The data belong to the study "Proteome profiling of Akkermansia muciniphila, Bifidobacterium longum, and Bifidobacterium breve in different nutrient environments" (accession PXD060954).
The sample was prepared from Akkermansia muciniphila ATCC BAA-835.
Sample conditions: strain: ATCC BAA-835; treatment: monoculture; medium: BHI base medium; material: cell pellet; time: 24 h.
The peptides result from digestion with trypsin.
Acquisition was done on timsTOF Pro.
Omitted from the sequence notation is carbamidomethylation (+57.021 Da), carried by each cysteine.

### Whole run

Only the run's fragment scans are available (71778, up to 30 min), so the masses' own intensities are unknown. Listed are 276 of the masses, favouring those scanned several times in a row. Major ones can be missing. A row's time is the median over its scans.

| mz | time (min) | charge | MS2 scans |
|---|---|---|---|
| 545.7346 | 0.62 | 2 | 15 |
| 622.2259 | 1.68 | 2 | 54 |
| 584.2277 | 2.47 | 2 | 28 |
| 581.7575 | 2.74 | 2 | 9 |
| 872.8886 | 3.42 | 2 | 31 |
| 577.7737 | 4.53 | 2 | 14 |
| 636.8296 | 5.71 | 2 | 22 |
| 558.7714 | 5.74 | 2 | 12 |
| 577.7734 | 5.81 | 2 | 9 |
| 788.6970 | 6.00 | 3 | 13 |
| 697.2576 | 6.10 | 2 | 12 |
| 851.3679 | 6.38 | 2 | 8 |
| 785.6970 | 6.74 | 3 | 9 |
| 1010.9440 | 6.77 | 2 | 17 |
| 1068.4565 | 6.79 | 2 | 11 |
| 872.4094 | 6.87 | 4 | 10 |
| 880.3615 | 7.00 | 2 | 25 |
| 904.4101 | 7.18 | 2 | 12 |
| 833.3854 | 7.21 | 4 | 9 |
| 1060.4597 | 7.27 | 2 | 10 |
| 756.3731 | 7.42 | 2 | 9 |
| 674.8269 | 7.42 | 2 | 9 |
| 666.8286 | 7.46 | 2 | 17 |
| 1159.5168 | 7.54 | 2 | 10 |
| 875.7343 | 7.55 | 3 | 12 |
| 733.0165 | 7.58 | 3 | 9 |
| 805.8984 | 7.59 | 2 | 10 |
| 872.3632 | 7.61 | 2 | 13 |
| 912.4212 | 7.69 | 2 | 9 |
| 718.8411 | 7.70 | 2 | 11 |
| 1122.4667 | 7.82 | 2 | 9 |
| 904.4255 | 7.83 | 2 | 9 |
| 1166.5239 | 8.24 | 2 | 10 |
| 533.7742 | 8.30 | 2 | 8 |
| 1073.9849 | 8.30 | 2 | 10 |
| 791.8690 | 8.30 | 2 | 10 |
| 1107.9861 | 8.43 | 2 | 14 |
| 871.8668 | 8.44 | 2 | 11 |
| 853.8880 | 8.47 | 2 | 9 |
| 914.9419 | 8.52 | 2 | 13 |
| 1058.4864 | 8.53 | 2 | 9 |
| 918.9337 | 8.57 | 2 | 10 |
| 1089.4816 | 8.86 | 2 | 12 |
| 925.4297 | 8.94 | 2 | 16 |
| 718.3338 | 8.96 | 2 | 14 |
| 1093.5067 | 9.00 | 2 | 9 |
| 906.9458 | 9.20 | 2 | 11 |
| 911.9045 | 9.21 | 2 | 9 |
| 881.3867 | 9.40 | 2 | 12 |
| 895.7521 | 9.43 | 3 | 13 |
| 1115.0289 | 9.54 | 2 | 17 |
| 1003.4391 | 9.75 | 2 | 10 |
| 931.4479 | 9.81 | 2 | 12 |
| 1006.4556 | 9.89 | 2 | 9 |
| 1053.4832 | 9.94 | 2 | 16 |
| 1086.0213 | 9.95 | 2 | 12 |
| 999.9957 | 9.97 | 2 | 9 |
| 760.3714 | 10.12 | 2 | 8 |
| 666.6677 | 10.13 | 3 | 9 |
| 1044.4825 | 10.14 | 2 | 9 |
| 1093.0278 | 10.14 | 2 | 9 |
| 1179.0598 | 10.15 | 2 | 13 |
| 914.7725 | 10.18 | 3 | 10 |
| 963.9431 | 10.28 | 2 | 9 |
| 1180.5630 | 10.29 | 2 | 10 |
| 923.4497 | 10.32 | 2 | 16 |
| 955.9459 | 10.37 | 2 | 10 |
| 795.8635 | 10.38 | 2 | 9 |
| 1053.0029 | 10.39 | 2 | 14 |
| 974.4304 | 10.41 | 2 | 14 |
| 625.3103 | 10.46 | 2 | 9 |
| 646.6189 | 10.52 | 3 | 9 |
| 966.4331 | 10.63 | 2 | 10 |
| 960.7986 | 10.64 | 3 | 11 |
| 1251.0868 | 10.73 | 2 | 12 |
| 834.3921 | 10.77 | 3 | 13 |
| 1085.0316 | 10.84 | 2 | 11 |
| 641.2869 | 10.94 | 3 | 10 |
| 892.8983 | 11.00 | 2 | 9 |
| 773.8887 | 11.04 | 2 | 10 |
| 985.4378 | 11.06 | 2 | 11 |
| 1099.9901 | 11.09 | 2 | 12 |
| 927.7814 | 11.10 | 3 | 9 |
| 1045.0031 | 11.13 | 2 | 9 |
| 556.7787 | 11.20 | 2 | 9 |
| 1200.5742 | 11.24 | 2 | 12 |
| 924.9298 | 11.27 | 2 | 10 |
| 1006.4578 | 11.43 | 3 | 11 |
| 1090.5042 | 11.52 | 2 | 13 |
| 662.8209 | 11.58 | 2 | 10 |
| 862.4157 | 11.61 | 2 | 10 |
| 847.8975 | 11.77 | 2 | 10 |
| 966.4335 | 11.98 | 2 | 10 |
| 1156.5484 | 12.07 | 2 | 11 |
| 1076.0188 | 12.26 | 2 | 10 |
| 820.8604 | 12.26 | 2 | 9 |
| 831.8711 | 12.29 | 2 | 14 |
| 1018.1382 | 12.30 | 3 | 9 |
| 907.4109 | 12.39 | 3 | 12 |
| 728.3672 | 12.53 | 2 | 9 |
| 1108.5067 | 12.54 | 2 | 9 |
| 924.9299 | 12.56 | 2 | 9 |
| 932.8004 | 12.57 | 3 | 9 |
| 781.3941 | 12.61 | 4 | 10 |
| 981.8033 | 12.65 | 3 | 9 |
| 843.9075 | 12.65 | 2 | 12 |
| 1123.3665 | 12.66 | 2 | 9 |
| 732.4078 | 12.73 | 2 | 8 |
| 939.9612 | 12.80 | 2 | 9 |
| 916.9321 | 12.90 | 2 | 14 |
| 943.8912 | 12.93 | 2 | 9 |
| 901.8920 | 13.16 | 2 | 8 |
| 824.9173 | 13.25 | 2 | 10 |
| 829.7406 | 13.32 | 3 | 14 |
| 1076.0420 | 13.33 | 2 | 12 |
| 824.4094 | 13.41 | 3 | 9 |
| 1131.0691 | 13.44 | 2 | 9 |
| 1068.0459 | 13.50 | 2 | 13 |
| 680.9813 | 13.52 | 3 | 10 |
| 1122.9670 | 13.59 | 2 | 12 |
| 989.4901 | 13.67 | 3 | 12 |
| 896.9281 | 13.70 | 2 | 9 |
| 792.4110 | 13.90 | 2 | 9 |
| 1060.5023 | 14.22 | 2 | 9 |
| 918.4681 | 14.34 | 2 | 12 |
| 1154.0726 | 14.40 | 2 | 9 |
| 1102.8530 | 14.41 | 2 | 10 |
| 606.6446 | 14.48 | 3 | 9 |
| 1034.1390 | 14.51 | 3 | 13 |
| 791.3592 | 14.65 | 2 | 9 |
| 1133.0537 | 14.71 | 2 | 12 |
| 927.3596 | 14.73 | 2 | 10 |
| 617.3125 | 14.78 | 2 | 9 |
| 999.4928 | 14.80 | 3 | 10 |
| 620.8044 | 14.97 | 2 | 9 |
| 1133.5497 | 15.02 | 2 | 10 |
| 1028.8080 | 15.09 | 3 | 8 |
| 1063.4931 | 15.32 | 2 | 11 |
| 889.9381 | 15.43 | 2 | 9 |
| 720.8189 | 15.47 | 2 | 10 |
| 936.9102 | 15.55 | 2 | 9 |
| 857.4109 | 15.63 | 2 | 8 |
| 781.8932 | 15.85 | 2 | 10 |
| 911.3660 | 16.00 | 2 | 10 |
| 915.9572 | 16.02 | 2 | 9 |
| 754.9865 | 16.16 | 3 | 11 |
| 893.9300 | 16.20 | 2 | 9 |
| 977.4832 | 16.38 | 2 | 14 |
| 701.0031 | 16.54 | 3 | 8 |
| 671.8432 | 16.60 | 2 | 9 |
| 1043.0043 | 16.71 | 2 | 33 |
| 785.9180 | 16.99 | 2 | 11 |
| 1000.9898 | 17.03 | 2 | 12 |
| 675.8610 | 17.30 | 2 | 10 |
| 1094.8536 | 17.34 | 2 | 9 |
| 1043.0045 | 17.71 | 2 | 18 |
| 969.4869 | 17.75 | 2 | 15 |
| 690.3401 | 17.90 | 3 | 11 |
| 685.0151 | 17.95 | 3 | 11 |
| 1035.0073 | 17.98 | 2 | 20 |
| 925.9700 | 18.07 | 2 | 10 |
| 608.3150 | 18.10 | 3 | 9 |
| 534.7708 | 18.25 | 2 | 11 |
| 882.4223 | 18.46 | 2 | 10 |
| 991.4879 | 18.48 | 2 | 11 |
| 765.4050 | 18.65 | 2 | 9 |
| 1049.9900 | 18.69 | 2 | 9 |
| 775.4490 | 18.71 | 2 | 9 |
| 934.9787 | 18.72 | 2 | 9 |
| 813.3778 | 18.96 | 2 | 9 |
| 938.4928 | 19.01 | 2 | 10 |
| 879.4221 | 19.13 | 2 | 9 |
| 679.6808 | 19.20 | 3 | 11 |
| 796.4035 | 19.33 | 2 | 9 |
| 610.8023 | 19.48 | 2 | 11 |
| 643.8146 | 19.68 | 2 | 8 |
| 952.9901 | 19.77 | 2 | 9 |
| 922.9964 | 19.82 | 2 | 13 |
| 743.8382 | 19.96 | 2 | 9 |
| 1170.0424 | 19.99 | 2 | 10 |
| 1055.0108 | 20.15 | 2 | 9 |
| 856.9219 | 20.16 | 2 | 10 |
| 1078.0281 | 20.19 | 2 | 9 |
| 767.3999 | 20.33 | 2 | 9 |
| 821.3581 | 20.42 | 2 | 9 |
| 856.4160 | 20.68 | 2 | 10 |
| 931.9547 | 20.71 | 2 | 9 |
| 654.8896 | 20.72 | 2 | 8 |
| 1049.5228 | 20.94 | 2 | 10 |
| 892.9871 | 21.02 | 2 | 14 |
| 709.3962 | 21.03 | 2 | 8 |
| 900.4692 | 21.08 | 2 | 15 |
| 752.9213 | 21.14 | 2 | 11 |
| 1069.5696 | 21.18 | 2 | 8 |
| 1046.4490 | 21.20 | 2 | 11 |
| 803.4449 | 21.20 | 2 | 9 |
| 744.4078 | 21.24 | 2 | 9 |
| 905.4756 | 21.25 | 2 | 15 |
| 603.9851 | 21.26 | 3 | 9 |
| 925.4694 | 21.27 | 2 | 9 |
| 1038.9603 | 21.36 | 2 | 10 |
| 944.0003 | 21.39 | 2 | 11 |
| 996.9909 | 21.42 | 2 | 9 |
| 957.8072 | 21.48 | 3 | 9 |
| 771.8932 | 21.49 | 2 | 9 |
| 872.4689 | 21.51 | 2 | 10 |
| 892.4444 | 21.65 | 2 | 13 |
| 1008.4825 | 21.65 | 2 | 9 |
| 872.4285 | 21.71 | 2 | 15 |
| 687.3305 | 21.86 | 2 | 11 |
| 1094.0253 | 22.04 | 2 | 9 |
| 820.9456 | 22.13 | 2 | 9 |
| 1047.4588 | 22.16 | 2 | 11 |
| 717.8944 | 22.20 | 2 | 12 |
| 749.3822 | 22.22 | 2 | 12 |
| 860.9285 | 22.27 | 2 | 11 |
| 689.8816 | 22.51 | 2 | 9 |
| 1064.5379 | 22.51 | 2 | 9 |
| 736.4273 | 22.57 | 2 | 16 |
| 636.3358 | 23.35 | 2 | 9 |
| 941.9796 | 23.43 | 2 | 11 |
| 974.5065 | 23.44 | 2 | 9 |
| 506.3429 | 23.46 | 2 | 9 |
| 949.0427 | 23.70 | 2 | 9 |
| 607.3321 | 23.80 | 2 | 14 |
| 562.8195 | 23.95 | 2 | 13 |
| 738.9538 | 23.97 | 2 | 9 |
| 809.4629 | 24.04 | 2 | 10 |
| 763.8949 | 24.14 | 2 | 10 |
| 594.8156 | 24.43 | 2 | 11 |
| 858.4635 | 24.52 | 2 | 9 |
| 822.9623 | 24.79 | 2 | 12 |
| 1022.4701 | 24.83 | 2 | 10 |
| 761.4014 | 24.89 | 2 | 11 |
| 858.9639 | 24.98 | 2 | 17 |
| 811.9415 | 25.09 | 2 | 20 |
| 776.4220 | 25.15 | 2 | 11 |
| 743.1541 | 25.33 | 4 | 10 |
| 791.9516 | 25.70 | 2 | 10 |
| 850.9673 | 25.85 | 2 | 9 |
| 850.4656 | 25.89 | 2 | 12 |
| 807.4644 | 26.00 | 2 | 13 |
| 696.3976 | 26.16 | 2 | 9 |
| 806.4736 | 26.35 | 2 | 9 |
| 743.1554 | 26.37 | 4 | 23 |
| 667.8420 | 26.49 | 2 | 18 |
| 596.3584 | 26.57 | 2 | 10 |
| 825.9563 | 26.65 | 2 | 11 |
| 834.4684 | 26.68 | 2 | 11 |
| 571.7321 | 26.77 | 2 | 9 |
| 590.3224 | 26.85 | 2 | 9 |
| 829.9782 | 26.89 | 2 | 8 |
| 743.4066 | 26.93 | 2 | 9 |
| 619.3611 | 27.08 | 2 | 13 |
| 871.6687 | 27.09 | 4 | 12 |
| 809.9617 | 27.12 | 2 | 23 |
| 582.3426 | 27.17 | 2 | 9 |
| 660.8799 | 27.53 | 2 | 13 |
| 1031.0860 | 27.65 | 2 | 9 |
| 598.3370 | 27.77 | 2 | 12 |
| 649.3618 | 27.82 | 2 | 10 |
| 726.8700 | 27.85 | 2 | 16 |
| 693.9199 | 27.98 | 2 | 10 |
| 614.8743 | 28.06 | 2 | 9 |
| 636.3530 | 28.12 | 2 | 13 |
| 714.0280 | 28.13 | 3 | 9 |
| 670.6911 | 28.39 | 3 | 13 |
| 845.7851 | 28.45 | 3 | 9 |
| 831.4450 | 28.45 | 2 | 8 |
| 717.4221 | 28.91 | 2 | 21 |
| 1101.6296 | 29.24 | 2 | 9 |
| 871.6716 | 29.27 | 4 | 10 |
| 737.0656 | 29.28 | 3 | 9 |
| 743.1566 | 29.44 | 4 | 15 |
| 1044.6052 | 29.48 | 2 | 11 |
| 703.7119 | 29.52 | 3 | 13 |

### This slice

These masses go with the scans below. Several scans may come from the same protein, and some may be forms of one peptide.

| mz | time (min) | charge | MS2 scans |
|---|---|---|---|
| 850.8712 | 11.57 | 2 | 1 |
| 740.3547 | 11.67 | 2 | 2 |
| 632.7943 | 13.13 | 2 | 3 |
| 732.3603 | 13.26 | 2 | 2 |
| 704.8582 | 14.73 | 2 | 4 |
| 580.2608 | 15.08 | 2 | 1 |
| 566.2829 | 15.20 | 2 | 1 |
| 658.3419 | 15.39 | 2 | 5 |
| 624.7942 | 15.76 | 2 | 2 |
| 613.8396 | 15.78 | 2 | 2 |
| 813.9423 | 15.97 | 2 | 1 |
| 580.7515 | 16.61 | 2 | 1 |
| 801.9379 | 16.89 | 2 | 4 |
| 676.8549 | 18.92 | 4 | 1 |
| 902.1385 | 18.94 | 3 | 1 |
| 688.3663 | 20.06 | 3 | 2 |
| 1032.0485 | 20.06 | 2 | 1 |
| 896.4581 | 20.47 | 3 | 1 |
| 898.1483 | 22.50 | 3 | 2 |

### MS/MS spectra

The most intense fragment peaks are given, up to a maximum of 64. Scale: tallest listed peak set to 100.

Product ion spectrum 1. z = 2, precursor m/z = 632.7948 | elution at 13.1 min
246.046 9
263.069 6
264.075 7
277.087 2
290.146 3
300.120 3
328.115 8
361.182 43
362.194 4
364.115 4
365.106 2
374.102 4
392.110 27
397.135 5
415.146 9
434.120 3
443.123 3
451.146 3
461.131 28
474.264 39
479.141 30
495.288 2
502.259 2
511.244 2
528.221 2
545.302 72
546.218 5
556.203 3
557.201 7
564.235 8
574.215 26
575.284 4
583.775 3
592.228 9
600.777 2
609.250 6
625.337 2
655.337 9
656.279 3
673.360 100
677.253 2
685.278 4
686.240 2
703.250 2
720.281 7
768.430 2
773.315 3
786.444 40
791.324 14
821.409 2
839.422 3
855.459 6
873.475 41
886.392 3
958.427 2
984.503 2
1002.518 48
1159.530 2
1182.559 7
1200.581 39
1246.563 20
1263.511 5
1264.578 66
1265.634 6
Identified fragments:
  290.146 y2
  361.182 y3
  474.264 y4
  545.302 y5
  673.360 y6
  786.444 y7
  873.475 y8
  1002.518 y9
  575.284 y10^2
  263.069 b2
  392.110 b3
  479.141 b4
  592.228 b5
  720.281 b6
  791.324 b7
  768.430 y7-H2O
  855.459 y8-H2O
  984.503 y9-H2O
  328.115 b3-CH4SO
  374.102 b3-H2O
  415.146 b4-CH4SO
  461.131 b4-H2O
  574.215 b5-H2O
  703.250 b6-NH3
  773.315 b7-H2O
  886.392 b8-H2O
  958.427 b9-NH3
  364.115 a3
  451.146 a4
  564.235 a5
  1264.578 p
  277.087 M(ox)E internal
Best candidate: DM(ox)ESIQAIADR, 99%

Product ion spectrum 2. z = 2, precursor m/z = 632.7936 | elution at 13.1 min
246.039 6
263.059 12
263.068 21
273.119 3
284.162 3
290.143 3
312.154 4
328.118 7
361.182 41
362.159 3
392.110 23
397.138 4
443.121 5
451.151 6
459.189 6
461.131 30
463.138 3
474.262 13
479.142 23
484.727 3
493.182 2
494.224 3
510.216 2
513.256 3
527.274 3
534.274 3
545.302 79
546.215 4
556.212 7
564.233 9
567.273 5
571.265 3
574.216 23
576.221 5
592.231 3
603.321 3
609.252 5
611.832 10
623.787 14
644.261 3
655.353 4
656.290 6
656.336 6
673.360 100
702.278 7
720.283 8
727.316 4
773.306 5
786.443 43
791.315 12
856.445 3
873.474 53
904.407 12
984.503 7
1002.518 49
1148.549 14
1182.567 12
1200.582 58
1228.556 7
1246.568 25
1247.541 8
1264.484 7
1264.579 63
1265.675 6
Same precursor as scan 1 and at about the same time. The peaks in common include that scan's y2, y3, y4, y5, y6, y7, y8 and y9.
Identified fragments:
  290.143 y2
  361.182 y3
  474.262 y4
  545.302 y5
  673.360 y6
  786.443 y7
  873.474 y8
  1002.518 y9
  263.068 b2
  392.110 b3
  479.142 b4
  592.231 b5
  720.283 b6
  791.315 b7
  904.407 b8
  273.119 y2-NH3
  655.353 y6-H2O
  656.336 y6-NH3
  856.445 y8-NH3
  984.503 y9-H2O
  461.131 b4-H2O
  574.216 b5-H2O
  656.290 b6-CH4SO
  702.278 b6-H2O
  773.306 b7-H2O
  564.233 a5
  623.787 p-H2O^2
  1264.579 p
Best candidate: DM(ox)ESIQAIADR, 99%

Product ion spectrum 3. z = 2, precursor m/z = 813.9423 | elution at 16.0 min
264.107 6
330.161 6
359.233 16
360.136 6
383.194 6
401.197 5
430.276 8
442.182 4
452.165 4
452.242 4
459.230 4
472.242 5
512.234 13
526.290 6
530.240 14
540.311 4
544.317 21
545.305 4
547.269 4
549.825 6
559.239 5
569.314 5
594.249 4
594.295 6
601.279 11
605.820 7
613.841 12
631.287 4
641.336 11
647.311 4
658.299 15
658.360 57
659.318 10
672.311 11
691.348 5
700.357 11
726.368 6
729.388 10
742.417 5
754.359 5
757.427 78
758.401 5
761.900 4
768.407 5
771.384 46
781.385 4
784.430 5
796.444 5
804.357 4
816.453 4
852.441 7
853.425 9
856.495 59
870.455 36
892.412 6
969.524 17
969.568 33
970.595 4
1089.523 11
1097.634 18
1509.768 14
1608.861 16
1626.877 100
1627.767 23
Identified fragments:
  359.233 y3
  430.276 y4
  544.317 y5
  658.360 y6
  757.427 y7
  856.495 y8
  969.568 y9
  1097.634 y10
  613.841 y11^2
  401.197 b4
  530.240 b5
  658.299 b6
  771.384 b7
  870.455 b8
  969.524 b9
  641.336 y6-NH3
  383.194 b4-H2O
  512.234 b5-H2O
  754.359 b7-NH3
  852.441 b8-H2O
  853.425 b8-NH3
  1626.877 p
  360.136 ETE internal
Best candidate: VAETEQLVVNNAALR, 99%

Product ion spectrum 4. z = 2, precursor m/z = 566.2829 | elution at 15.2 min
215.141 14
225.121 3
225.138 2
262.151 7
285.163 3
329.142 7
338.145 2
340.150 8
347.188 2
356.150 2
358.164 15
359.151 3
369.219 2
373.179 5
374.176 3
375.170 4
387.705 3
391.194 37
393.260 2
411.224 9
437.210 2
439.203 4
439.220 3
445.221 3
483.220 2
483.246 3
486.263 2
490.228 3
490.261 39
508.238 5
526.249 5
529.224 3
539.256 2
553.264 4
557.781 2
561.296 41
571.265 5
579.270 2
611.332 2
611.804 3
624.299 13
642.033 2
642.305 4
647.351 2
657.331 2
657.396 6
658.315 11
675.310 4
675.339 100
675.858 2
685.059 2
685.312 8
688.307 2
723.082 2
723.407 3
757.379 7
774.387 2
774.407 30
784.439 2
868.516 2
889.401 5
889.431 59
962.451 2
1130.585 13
Identified fragments:
  262.151 y2
  391.194 y3
  490.261 y4
  561.296 y5
  675.339 y6
  774.407 y7
  387.705 y7^2
  889.431 y8
  445.221 y8^2
  358.164 b3
  571.265 b5
  642.305 b6
  373.179 y3-H2O
  657.331 y6-H2O
  658.315 y6-NH3
  757.379 y7-NH3
  225.121 b2-H2O
  340.150 b3-H2O
  439.220 b4-H2O
  553.264 b5-H2O
  624.299 b6-H2O
  215.141 a2
  329.142 DVN internal
Best candidate: ELDVNAVESR, 99%

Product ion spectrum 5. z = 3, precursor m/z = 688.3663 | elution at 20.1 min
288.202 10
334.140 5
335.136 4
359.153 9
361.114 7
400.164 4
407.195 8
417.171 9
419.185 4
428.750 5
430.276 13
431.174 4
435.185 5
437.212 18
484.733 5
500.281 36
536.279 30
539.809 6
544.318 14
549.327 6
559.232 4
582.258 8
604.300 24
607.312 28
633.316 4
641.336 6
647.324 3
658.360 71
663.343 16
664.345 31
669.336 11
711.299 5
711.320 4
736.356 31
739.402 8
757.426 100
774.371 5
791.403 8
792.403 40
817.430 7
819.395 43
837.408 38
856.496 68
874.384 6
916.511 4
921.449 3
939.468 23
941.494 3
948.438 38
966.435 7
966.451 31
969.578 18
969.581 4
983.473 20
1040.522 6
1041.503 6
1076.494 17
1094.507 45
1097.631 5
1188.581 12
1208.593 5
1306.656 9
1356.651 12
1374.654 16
Against scan 3, this peptide measures about 436.21 Da heavier. The peaks in common include scan 3's y4, y5, y6, y7, y8, y9 and y10. Shifted by that mass: scan 3's b4 to 837.408 (b8 here), b5 to 966.451 (b9 here), b6 to 1094.507 (b10 here), b8 to 1306.656 (b12 here).
Identified fragments:
  288.202 y2
  430.276 y4
  544.318 y5
  658.360 y6
  757.426 y7
  856.496 y8
  428.750 y8^2
  969.581 y9
  1097.631 y10
  549.327 y10^2
  437.212 b4
  536.279 b5
  607.312 b6
  736.356 b7
  837.408 b8
  966.451 b9
  1094.507 b10
  604.300 b11^2
  1306.656 b12
  641.336 y6-NH3
  819.395 b8-H2O
  948.438 b9-H2O
  1076.494 b10-H2O
  359.153 TEQ internal
  431.174 AETE internal
Best candidate: HDAIVAETEQLVVNNAALR, 99%
Likely also present: EGFTFQYPDIR/2 at m/z 686.83, with b3 334.140, b4 435.185, y4 500.281, y5 663.343, y6 791.403

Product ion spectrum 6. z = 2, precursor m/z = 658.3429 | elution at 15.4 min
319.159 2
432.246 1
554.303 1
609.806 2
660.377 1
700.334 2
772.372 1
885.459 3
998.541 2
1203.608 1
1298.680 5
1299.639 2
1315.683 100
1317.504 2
Identified fragments:
  1315.683 p
Best candidate: IAELDVNAVESR, 60%

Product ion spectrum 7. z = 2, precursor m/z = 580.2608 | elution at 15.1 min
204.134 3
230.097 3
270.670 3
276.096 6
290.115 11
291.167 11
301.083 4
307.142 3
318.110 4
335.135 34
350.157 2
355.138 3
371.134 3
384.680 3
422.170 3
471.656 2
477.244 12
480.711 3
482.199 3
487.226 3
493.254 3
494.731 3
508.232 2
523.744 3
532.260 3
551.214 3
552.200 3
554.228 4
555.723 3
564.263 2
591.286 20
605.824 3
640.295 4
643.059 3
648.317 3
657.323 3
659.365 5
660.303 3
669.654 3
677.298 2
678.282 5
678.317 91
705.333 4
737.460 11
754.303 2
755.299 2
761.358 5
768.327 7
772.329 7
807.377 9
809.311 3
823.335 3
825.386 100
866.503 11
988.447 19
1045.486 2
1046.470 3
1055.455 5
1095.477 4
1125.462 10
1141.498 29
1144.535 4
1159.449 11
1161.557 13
Identified fragments:
  204.134 y2
  291.167 y3
  477.244 y4
  591.286 y5
  678.317 y6
  825.386 y7
  988.447 y8
  494.731 y8^2
  1045.486 y9
  335.135 b3
  482.199 b4
  660.303 y6-H2O
  807.377 y7-H2O
  318.110 b3-NH3
  551.214 b5-H2O
  552.200 b5-NH3
  307.142 a3
Best candidate: NGYFSNWSGK, 99%

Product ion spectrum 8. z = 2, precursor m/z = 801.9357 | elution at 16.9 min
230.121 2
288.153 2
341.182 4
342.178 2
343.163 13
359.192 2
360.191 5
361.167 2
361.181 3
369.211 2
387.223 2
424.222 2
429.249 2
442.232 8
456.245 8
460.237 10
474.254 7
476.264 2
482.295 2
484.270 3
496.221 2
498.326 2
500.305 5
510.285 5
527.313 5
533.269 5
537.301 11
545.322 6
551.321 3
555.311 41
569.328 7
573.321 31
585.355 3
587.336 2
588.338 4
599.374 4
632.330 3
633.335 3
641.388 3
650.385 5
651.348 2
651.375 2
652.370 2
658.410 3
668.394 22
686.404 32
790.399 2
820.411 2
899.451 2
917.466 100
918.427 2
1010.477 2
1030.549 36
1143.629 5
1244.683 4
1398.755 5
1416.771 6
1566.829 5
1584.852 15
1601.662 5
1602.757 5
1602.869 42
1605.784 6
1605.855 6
Identified fragments:
  361.181 y3
  533.269 y5
  632.330 y6
  820.411 y8
  917.466 y9
  1030.549 y10
  1143.629 y11
  1244.683 y12
  1416.771 y14
  288.153 b3
  359.192 b4
  460.237 b5
  573.321 b6
  686.404 b7
  899.451 y9-H2O
  1398.755 y14-H2O
  341.182 b4-H2O
  442.232 b5-H2O
  555.311 b6-H2O
  668.394 b7-H2O
  545.322 a6
  658.410 a7
  1602.869 p
  361.167 STAT internal
  387.223 TATI internal
Best candidate: VSTATILPSTVTAGER, 99%

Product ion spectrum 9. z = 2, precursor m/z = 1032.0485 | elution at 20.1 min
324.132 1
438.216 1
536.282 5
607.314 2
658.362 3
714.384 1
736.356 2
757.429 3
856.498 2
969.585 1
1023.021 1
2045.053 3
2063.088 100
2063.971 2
Same neutral mass as scan 5, at another charge and at about the same time. Recurring here: scan 5's b5, b6, b7, y6, y7, y8 and y9.
Identified fragments:
  658.362 y6
  757.429 y7
  856.498 y8
  969.585 y9
  324.132 b3
  536.282 b5
  607.314 b6
  736.356 b7
  2063.088 p
Best candidate: HDAIVAETEQLVVNNAALR, 90%

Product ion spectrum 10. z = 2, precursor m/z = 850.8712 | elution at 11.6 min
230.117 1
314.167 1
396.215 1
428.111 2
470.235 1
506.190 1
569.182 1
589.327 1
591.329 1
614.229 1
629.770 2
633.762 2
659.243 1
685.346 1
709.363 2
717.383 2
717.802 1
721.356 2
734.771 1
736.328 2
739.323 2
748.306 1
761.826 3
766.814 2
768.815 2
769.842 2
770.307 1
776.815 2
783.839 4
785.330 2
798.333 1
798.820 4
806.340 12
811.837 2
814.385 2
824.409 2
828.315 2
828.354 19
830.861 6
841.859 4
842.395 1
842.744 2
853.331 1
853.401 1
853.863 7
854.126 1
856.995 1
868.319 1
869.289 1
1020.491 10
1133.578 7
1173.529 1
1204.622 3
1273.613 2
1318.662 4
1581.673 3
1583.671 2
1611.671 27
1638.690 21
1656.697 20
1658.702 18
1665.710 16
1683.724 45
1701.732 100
Identified fragments: none made
Best candidate: unassigned

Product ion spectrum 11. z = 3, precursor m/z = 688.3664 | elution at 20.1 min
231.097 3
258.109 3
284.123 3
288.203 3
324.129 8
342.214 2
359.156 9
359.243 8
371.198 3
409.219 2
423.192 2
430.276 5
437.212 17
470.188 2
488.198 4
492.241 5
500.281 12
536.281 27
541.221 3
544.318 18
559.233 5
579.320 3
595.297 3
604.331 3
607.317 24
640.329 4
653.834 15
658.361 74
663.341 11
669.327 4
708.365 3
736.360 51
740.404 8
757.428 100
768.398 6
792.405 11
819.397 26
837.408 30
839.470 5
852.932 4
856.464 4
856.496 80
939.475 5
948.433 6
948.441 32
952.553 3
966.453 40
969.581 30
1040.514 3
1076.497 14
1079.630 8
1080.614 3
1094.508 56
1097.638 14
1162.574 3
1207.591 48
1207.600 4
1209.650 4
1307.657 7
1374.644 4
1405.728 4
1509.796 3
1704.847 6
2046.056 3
The same precursor as scan 5 and at about the same time. The peaks in common include that scan's y2, y4, y5, y6, y7, y8, y9 and y10.
Identified fragments:
  288.203 y2
  359.243 y3
  430.276 y4
  544.318 y5
  658.361 y6
  757.428 y7
  856.496 y8
  969.581 y9
  1097.638 y10
  324.129 b3
  437.212 b4
  536.281 b5
  607.317 b6
  736.360 b7
  837.408 b8
  966.453 b9
  1094.508 b10
  1207.591 b11
  653.834 b12^2
  1405.728 b13
  1704.847 b16
  852.932 b16^2
  342.214 y3-NH3
  740.404 y7-NH3
  839.470 y8-NH3
  952.553 y9-NH3
  1080.614 y10-NH3
  1209.650 y11-NH3
  1509.796 y14-H2O
  819.397 b8-H2O
  948.441 b9-H2O
  1076.497 b10-H2O
  595.297 b11-H2O^2
  409.219 a4
  579.320 a6
  708.365 a7
  231.097 ET internal
  258.109 EQ internal
  359.156 TEQ internal
  488.198 ETEQ internal
Best candidate: HDAIVAETEQLVVNNAALR, 99%

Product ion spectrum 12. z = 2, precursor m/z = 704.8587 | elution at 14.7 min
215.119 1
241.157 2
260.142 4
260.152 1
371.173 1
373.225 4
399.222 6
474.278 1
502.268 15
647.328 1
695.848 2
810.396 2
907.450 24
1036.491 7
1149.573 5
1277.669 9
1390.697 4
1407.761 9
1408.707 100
Identified fragments:
  647.328 y5
  810.396 y6
  907.450 y7
  1036.491 y8
  1149.573 y9
  1277.669 y10
  260.142 b2
  373.225 b3
  502.268 b4
  695.848 p-H2O^2
  1408.707 p
Best candidate: MKLEPYTEELR, 99%

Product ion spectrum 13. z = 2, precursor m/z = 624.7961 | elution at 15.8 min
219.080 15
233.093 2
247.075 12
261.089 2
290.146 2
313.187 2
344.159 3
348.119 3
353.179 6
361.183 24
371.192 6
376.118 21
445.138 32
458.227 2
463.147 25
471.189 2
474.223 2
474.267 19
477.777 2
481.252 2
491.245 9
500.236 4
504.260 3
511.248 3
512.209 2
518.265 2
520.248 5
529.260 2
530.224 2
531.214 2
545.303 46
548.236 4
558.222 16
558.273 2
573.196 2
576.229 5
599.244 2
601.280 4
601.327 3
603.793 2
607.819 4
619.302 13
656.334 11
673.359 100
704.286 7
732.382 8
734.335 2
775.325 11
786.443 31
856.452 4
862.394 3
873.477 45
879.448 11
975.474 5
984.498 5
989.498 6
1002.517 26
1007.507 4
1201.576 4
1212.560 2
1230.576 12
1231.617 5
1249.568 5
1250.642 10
Relative to scan 2, the neutral mass is about 15.99 Da lighter. The peaks in common include that scan's y2, y3, y4, y5, y6, y7, y8 and y9. Moved by the same mass: that scan's b2 to 247.075, b3 to 376.118, b4 to 463.147, b5 to 576.229, b6 to 704.286.
Identified fragments:
  290.146 y2
  361.183 y3
  474.267 y4
  545.303 y5
  673.359 y6
  786.443 y7
  873.477 y8
  1002.517 y9
  247.075 b2
  376.118 b3
  463.147 b4
  576.229 b5
  704.286 b6
  775.325 b7
  344.159 y3-NH3
  656.334 y6-NH3
  856.452 y8-NH3
  984.498 y9-H2O
  558.273 y10-H2O^2
  445.138 b4-H2O
  558.222 b5-H2O
  219.080 a2
  348.119 a3
  548.236 a5
  233.093 ME-CO internal
  261.089 ME internal
  313.187 IQA internal
  371.192 AIAD internal
  458.227 ESIQ internal
Best candidate: DMESIQAIADR, 99%

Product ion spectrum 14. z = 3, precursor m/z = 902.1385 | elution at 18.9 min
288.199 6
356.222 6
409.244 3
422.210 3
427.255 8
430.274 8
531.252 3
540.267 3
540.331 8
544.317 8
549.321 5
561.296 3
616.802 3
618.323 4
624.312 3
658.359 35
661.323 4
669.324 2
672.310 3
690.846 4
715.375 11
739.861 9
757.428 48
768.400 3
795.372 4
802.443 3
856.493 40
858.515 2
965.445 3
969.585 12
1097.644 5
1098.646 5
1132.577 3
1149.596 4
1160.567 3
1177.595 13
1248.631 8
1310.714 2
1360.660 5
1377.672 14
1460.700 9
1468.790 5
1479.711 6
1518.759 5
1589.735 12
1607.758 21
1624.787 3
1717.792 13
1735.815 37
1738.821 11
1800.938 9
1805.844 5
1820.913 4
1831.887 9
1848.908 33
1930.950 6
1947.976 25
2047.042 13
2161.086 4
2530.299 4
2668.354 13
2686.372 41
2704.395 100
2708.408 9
Relative to scan 9, the neutral mass is about 641.31 Da heavier. The peaks in common include that scan's y6, y7, y8 and y9. Shifted by that mass: that scan's b3 to 965.445 (b9 here), b5 to 1177.595 (b11 here), b6 to 1248.631 (b12 here), b7 to 1377.672 (b13 here).
Identified fragments:
  288.199 y2
  430.274 y4
  544.317 y5
  658.359 y6
  757.428 y7
  856.493 y8
  969.585 y9
  1097.644 y10
  549.321 y10^2
  965.445 b9
  1177.595 b11
  1248.631 b12
  1377.672 b13
  739.861 b14^2
  1607.758 b15
  1735.815 b16
  1848.908 b17
  1947.976 b18
  2047.042 b19
  2161.086 b20
  2530.299 b24
  1310.714 y12-NH3
  624.312 b6-H2O
  531.252 b10-NH3^2
  1160.567 b11-NH3
  1360.660 b13-NH3
  1460.700 b14-H2O
  1589.735 b15-H2O
  795.372 b15-H2O^2
  1717.792 b16-H2O
  1831.887 b17-NH3
  1930.950 b18-NH3
  1149.596 a11
  1820.913 a17
  2704.395 p
  1098.646 y10 13C
Best candidate: QAEQGKHDAIVAETEQLVVNNAALR, 99%

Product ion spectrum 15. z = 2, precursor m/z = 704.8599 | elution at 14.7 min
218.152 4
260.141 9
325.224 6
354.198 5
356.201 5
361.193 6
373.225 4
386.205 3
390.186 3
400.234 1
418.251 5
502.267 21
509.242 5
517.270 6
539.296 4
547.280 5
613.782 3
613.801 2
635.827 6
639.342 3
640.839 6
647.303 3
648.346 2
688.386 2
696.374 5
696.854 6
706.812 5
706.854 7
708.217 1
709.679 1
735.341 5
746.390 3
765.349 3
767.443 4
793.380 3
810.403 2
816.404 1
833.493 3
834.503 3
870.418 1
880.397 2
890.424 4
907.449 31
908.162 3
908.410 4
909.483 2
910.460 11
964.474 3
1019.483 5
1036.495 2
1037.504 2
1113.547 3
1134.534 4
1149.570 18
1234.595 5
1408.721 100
Same precursor as scan 12 and at about the same time. The peaks in common include that scan's b2, b3, b4, y6, y7, y8 and y9.
Identified fragments:
  810.403 y6
  907.449 y7
  1036.495 y8
  1149.570 y9
  639.342 y10^2
  260.141 b2
  373.225 b3
  502.267 b4
  1234.595 b10
  793.380 y6-NH3
  890.424 y7-NH3
  356.201 b3-NH3
Best candidate: MKLEPYTEELR, 99%

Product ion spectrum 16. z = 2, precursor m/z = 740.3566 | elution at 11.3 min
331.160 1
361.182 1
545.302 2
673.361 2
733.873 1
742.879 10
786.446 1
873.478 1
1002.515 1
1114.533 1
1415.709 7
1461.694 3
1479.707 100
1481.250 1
Against scan 1, the neutral mass is about 215.12 Da heavier. Shared peaks include that scan's y3, y5, y6, y7, y8 and y9.
Identified fragments:
  361.182 y3
  545.302 y5
  673.361 y6
  786.446 y7
  873.478 y8
  1002.515 y9
  331.160 b3
  1479.707 p
Best candidate: SKDM(ox)ESIQAIADR, 90%

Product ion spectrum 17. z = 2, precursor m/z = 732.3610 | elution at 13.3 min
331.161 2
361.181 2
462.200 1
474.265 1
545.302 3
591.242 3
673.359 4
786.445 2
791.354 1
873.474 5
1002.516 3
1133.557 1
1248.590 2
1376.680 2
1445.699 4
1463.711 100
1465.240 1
Compared with scan 16, this peptide measures about 15.99 Da lighter. Shared peaks include scan 16's b3, y3, y5, y6, y7, y8 and y9.
Identified fragments:
  361.181 y3
  474.265 y4
  545.302 y5
  673.359 y6
  786.445 y7
  873.474 y8
  1002.516 y9
  1133.557 y10
  1248.590 y11
  1376.680 y12
  331.161 b3
  462.200 b4
  591.242 b5
  791.354 b7
  1463.711 p
Best candidate: SKDMESIQAIADR, 99%

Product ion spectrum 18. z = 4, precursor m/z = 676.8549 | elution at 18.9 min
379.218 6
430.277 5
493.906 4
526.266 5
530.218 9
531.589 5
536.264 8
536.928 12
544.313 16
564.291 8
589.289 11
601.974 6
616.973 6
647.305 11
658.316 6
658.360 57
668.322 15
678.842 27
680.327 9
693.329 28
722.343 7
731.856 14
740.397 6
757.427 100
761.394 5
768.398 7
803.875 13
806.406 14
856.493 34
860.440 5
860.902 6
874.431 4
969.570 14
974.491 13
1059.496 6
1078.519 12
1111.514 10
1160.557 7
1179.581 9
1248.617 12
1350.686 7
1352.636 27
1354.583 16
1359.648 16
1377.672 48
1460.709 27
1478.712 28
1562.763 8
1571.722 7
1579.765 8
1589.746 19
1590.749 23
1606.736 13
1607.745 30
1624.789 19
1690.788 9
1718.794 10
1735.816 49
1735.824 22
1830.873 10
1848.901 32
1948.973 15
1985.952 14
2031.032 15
Same neutral mass as scan 14, at another charge and at about the same time. Shared peaks include that scan's b16, b17, y4, y5, y6, y7, y8 and y9.
Identified fragments:
  430.277 y4
  544.313 y5
  658.360 y6
  757.427 y7
  379.218 y7^2
  856.493 y8
  969.570 y9
  1078.519 b10
  589.289 b11^2
  1248.617 b12
  1377.672 b13
  1478.712 b14
  1607.745 b15
  1735.824 b16
  1848.901 b17
  616.973 b17^3
  974.491 b18^2
  806.406 b23^3
  740.397 y7-NH3
  1160.557 b11-NH3
  1359.648 b13-H2O
  680.327 b13-H2O^2
  1460.709 b14-H2O
  1589.746 b15-H2O
  1590.749 b15-NH3
  1718.794 b16-NH3
  1830.873 b17-H2O
  1579.765 a15
Best candidate: QAEQGKHDAIVAETEQLVVNNAALR, 99%

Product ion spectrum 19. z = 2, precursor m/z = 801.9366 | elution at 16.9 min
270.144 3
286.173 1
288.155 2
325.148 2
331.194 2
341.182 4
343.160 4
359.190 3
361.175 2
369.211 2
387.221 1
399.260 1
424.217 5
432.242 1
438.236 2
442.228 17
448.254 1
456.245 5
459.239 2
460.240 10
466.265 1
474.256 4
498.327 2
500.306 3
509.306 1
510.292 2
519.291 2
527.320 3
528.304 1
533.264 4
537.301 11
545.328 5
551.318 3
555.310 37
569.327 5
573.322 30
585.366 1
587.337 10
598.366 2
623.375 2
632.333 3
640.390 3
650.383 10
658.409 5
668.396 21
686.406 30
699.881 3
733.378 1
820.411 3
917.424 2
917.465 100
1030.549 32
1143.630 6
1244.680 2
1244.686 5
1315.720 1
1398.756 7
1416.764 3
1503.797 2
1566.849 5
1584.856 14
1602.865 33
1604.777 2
Same precursor as scan 8 and at about the same time. The peaks in common include that scan's y5, y6, y8, y9, y10, y11, y12 and y14.
Identified fragments:
  533.264 y5
  632.333 y6
  733.378 y7
  820.411 y8
  917.465 y9
  459.239 y9^2
  1030.549 y10
  1143.630 y11
  1244.686 y12
  1315.720 y13
  1416.764 y14
  1503.797 y15
  288.155 b3
  359.190 b4
  460.240 b5
  573.322 b6
  686.406 b7
  1398.756 y14-H2O
  699.881 y14-H2O^2
  270.144 b3-H2O
  341.182 b4-H2O
  442.228 b5-H2O
  555.310 b6-H2O
  668.396 b7-H2O
  331.194 a4
  432.242 a5
  545.328 a6
  658.409 a7
  1602.865 p
  286.173 ATI internal
  387.221 TATI internal
  399.260 ATIL internal
Best candidate: VSTATILPSTVTAGER, 99%

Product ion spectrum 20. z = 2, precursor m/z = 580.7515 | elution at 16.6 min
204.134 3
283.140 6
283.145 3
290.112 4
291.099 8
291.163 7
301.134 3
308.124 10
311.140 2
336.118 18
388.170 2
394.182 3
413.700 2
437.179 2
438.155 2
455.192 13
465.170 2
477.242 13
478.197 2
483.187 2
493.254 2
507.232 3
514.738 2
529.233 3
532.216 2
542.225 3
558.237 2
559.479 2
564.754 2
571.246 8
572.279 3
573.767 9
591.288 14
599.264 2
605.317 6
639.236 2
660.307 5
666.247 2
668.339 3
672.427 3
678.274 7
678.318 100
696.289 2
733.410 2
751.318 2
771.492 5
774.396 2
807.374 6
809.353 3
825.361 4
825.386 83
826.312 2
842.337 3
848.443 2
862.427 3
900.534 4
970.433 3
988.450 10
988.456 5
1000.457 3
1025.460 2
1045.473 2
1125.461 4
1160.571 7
Against scan 7, the neutral mass is about 0.98 Da heavier. Shared peaks include scan 7's y2, y3, y4, y5, y6, y7, y8 and y9. Shifted by that mass: scan 7's b3 to 336.118, b4 to 483.187.
Identified fragments:
  204.134 y2
  291.163 y3
  477.242 y4
  591.288 y5
  678.318 y6
  825.386 y7
  988.450 y8
  1045.473 y9
  336.118 b3
  483.187 b4
  660.307 y6-H2O
  807.374 y7-H2O
  970.433 y8-H2O
  666.247 b6-H2O
  308.124 a3
  455.192 a4
  283.145 YF-CO internal
  311.140 YF internal
Best candidate: N(deam)GYFSNWSGK, 99%

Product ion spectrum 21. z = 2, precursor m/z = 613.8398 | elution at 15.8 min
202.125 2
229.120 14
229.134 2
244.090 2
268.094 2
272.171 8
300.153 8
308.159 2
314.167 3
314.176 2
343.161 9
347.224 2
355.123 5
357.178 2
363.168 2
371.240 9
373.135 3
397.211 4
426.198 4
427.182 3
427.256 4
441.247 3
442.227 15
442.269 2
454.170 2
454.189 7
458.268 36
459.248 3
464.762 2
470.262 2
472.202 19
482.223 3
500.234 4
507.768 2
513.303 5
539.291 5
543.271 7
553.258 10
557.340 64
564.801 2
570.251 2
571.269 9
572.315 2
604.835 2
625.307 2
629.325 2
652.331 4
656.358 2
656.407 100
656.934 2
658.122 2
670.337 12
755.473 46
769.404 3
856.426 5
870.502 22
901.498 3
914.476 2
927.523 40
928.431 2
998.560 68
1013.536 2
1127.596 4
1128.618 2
Identified fragments:
  272.171 y2
  371.240 y3
  458.268 y4
  557.340 y5
  656.407 y6
  755.473 y7
  870.502 y8
  927.523 y9
  998.560 y10
  1127.596 y11
  229.120 b2
  300.153 b3
  357.178 b4
  472.202 b5
  571.269 b6
  670.337 b7
  769.404 b8
  856.426 b9
  441.247 y4-NH3
  454.189 b5-H2O
  553.258 b6-H2O
  652.331 b7-H2O
  604.835 p-H2O^2
  244.090 AGD internal
  314.167 DVV internal
  343.161 AGDV internal
  373.135 EAGD internal
Best candidate: VEAGDVVVSVRP, 99%

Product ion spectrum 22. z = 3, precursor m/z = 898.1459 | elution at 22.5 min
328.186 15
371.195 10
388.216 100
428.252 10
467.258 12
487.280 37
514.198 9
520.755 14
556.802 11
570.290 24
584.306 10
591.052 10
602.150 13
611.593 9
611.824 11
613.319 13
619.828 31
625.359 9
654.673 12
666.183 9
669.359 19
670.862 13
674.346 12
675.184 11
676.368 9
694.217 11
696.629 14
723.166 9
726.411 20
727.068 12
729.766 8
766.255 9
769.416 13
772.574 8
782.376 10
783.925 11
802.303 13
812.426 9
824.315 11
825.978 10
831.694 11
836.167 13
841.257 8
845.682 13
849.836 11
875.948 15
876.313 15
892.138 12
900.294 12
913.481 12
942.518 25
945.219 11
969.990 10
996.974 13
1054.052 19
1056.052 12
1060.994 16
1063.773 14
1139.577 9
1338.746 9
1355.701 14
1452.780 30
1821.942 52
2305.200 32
Identified fragments:
  388.216 y4
  487.280 y5
  942.518 y10
  1355.701 y15
  520.755 b9^2
  1139.577 b10
  570.290 b10^2
  619.828 b11^2
  669.359 b12^2
  875.948 b17^2
  1821.942 b18
  1054.052 b21^2
  2305.200 b23
  371.195 y4-NH3
  625.359 y7-H2O
  892.138 p-H2O^3
  328.186 VID internal
  514.198 HDFN internal
Best candidate: VSQVIHDFNVVVIDGGAADLGVVPGSK, 90%

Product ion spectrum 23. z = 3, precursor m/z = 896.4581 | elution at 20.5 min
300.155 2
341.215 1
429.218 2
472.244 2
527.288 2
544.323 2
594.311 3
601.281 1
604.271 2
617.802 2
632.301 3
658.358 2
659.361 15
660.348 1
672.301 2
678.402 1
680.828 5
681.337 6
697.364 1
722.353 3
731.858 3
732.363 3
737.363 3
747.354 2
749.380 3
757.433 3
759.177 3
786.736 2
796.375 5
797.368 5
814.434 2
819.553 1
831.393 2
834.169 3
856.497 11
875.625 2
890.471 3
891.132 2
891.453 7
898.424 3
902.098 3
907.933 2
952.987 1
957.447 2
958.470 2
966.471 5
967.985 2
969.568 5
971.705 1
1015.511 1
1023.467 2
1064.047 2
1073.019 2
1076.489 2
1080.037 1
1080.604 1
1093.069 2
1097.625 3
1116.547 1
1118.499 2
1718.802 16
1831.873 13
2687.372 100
Relative to scan 18, this peptide measures about 17.04 Da lighter. The peaks in common include that scan's y5, y6, y7, y8 and y9. Moved by the same mass: that scan's b16 to 1718.802, b17 to 1831.873.
Identified fragments:
  544.323 y5
  658.358 y6
  757.433 y7
  856.497 y8
  969.568 y9
  1097.625 y10
  680.828 b13^2
  1718.802 b16
  1831.873 b17
  1015.511 b19^2
  527.288 y5-NH3
  1080.604 y10-NH3
  722.353 b14-H2O^2
  907.933 b17-NH3^2
  957.447 b18-NH3^2
  890.471 p-H2O^3
  2687.372 p
  300.155 DAI internal
  341.215 QLV internal
Best candidate: (pyro)-QAEQGKHDAIVAETEQLVVNNAALR, 90%

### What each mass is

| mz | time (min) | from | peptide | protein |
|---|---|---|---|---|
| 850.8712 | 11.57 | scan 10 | unassigned | - |
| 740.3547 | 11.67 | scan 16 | SKDM(ox)ESIQAIADR | Uncharacterized protein (B2URG9) |
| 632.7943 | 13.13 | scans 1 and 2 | DM(ox)ESIQAIADR | Uncharacterized protein (B2URG9) |
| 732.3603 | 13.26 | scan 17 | SKDMESIQAIADR | Uncharacterized protein (B2URG9) |
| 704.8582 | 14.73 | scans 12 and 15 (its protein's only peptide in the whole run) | MKLEPYTEELR | Hydrogenase maturation protease (B2UPR2) (rests on one peptide) |
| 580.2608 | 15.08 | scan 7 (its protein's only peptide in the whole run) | NGYFSNWSGK | DoxX family protein (B2UNZ4) (rests on one peptide) |
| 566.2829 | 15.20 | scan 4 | ELDVNAVESR | Uncharacterized protein (B2URG9) |
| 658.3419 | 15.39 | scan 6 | IAELDVNAVESR (uncertain) | Uncharacterized protein (B2URG9), if the peptide is right |
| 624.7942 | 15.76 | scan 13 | DMESIQAIADR | Uncharacterized protein (B2URG9) |
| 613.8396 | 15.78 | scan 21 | VEAGDVVVSVRP | Uncharacterized protein (B2URG9) |
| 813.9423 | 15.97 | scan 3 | VAETEQLVVNNAALR | Uncharacterized protein (B2URG9) |
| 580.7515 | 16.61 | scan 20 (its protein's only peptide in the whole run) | N(deam)GYFSNWSGK | DoxX family protein (B2UNZ4) (rests on one peptide) |
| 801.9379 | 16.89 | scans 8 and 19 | VSTATILPSTVTAGER | Uncharacterized protein (B2URG9) |
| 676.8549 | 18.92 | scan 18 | QAEQGKHDAIVAETEQLVVNNAALR | Uncharacterized protein (B2URG9) |
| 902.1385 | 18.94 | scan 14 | QAEQGKHDAIVAETEQLVVNNAALR | Uncharacterized protein (B2URG9) |
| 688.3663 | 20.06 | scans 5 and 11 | HDAIVAETEQLVVNNAALR | Uncharacterized protein (B2URG9) |
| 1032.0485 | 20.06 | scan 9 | HDAIVAETEQLVVNNAALR | Uncharacterized protein (B2URG9) |
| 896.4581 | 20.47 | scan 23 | (pyro)-QAEQGKHDAIVAETEQLVVNNAALR | Uncharacterized protein (B2URG9) |
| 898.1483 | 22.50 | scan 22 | VSQVIHDFNVVVIDGGAADLGVVPGSK | Uncharacterized protein (B2URG9) |

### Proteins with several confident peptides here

- Scans 1, 2, 3, 4, 5, 8, 9, 11, 13, 14, 16, 17, 18, 19, 21, 22 and 23: 9 peptides of Uncharacterized protein (Amuc_1229, B2URG9). These scans cover residues 112-124, 140-164, 183-209 and 221-258 of its 258 residues. Scan 6 may belong here too.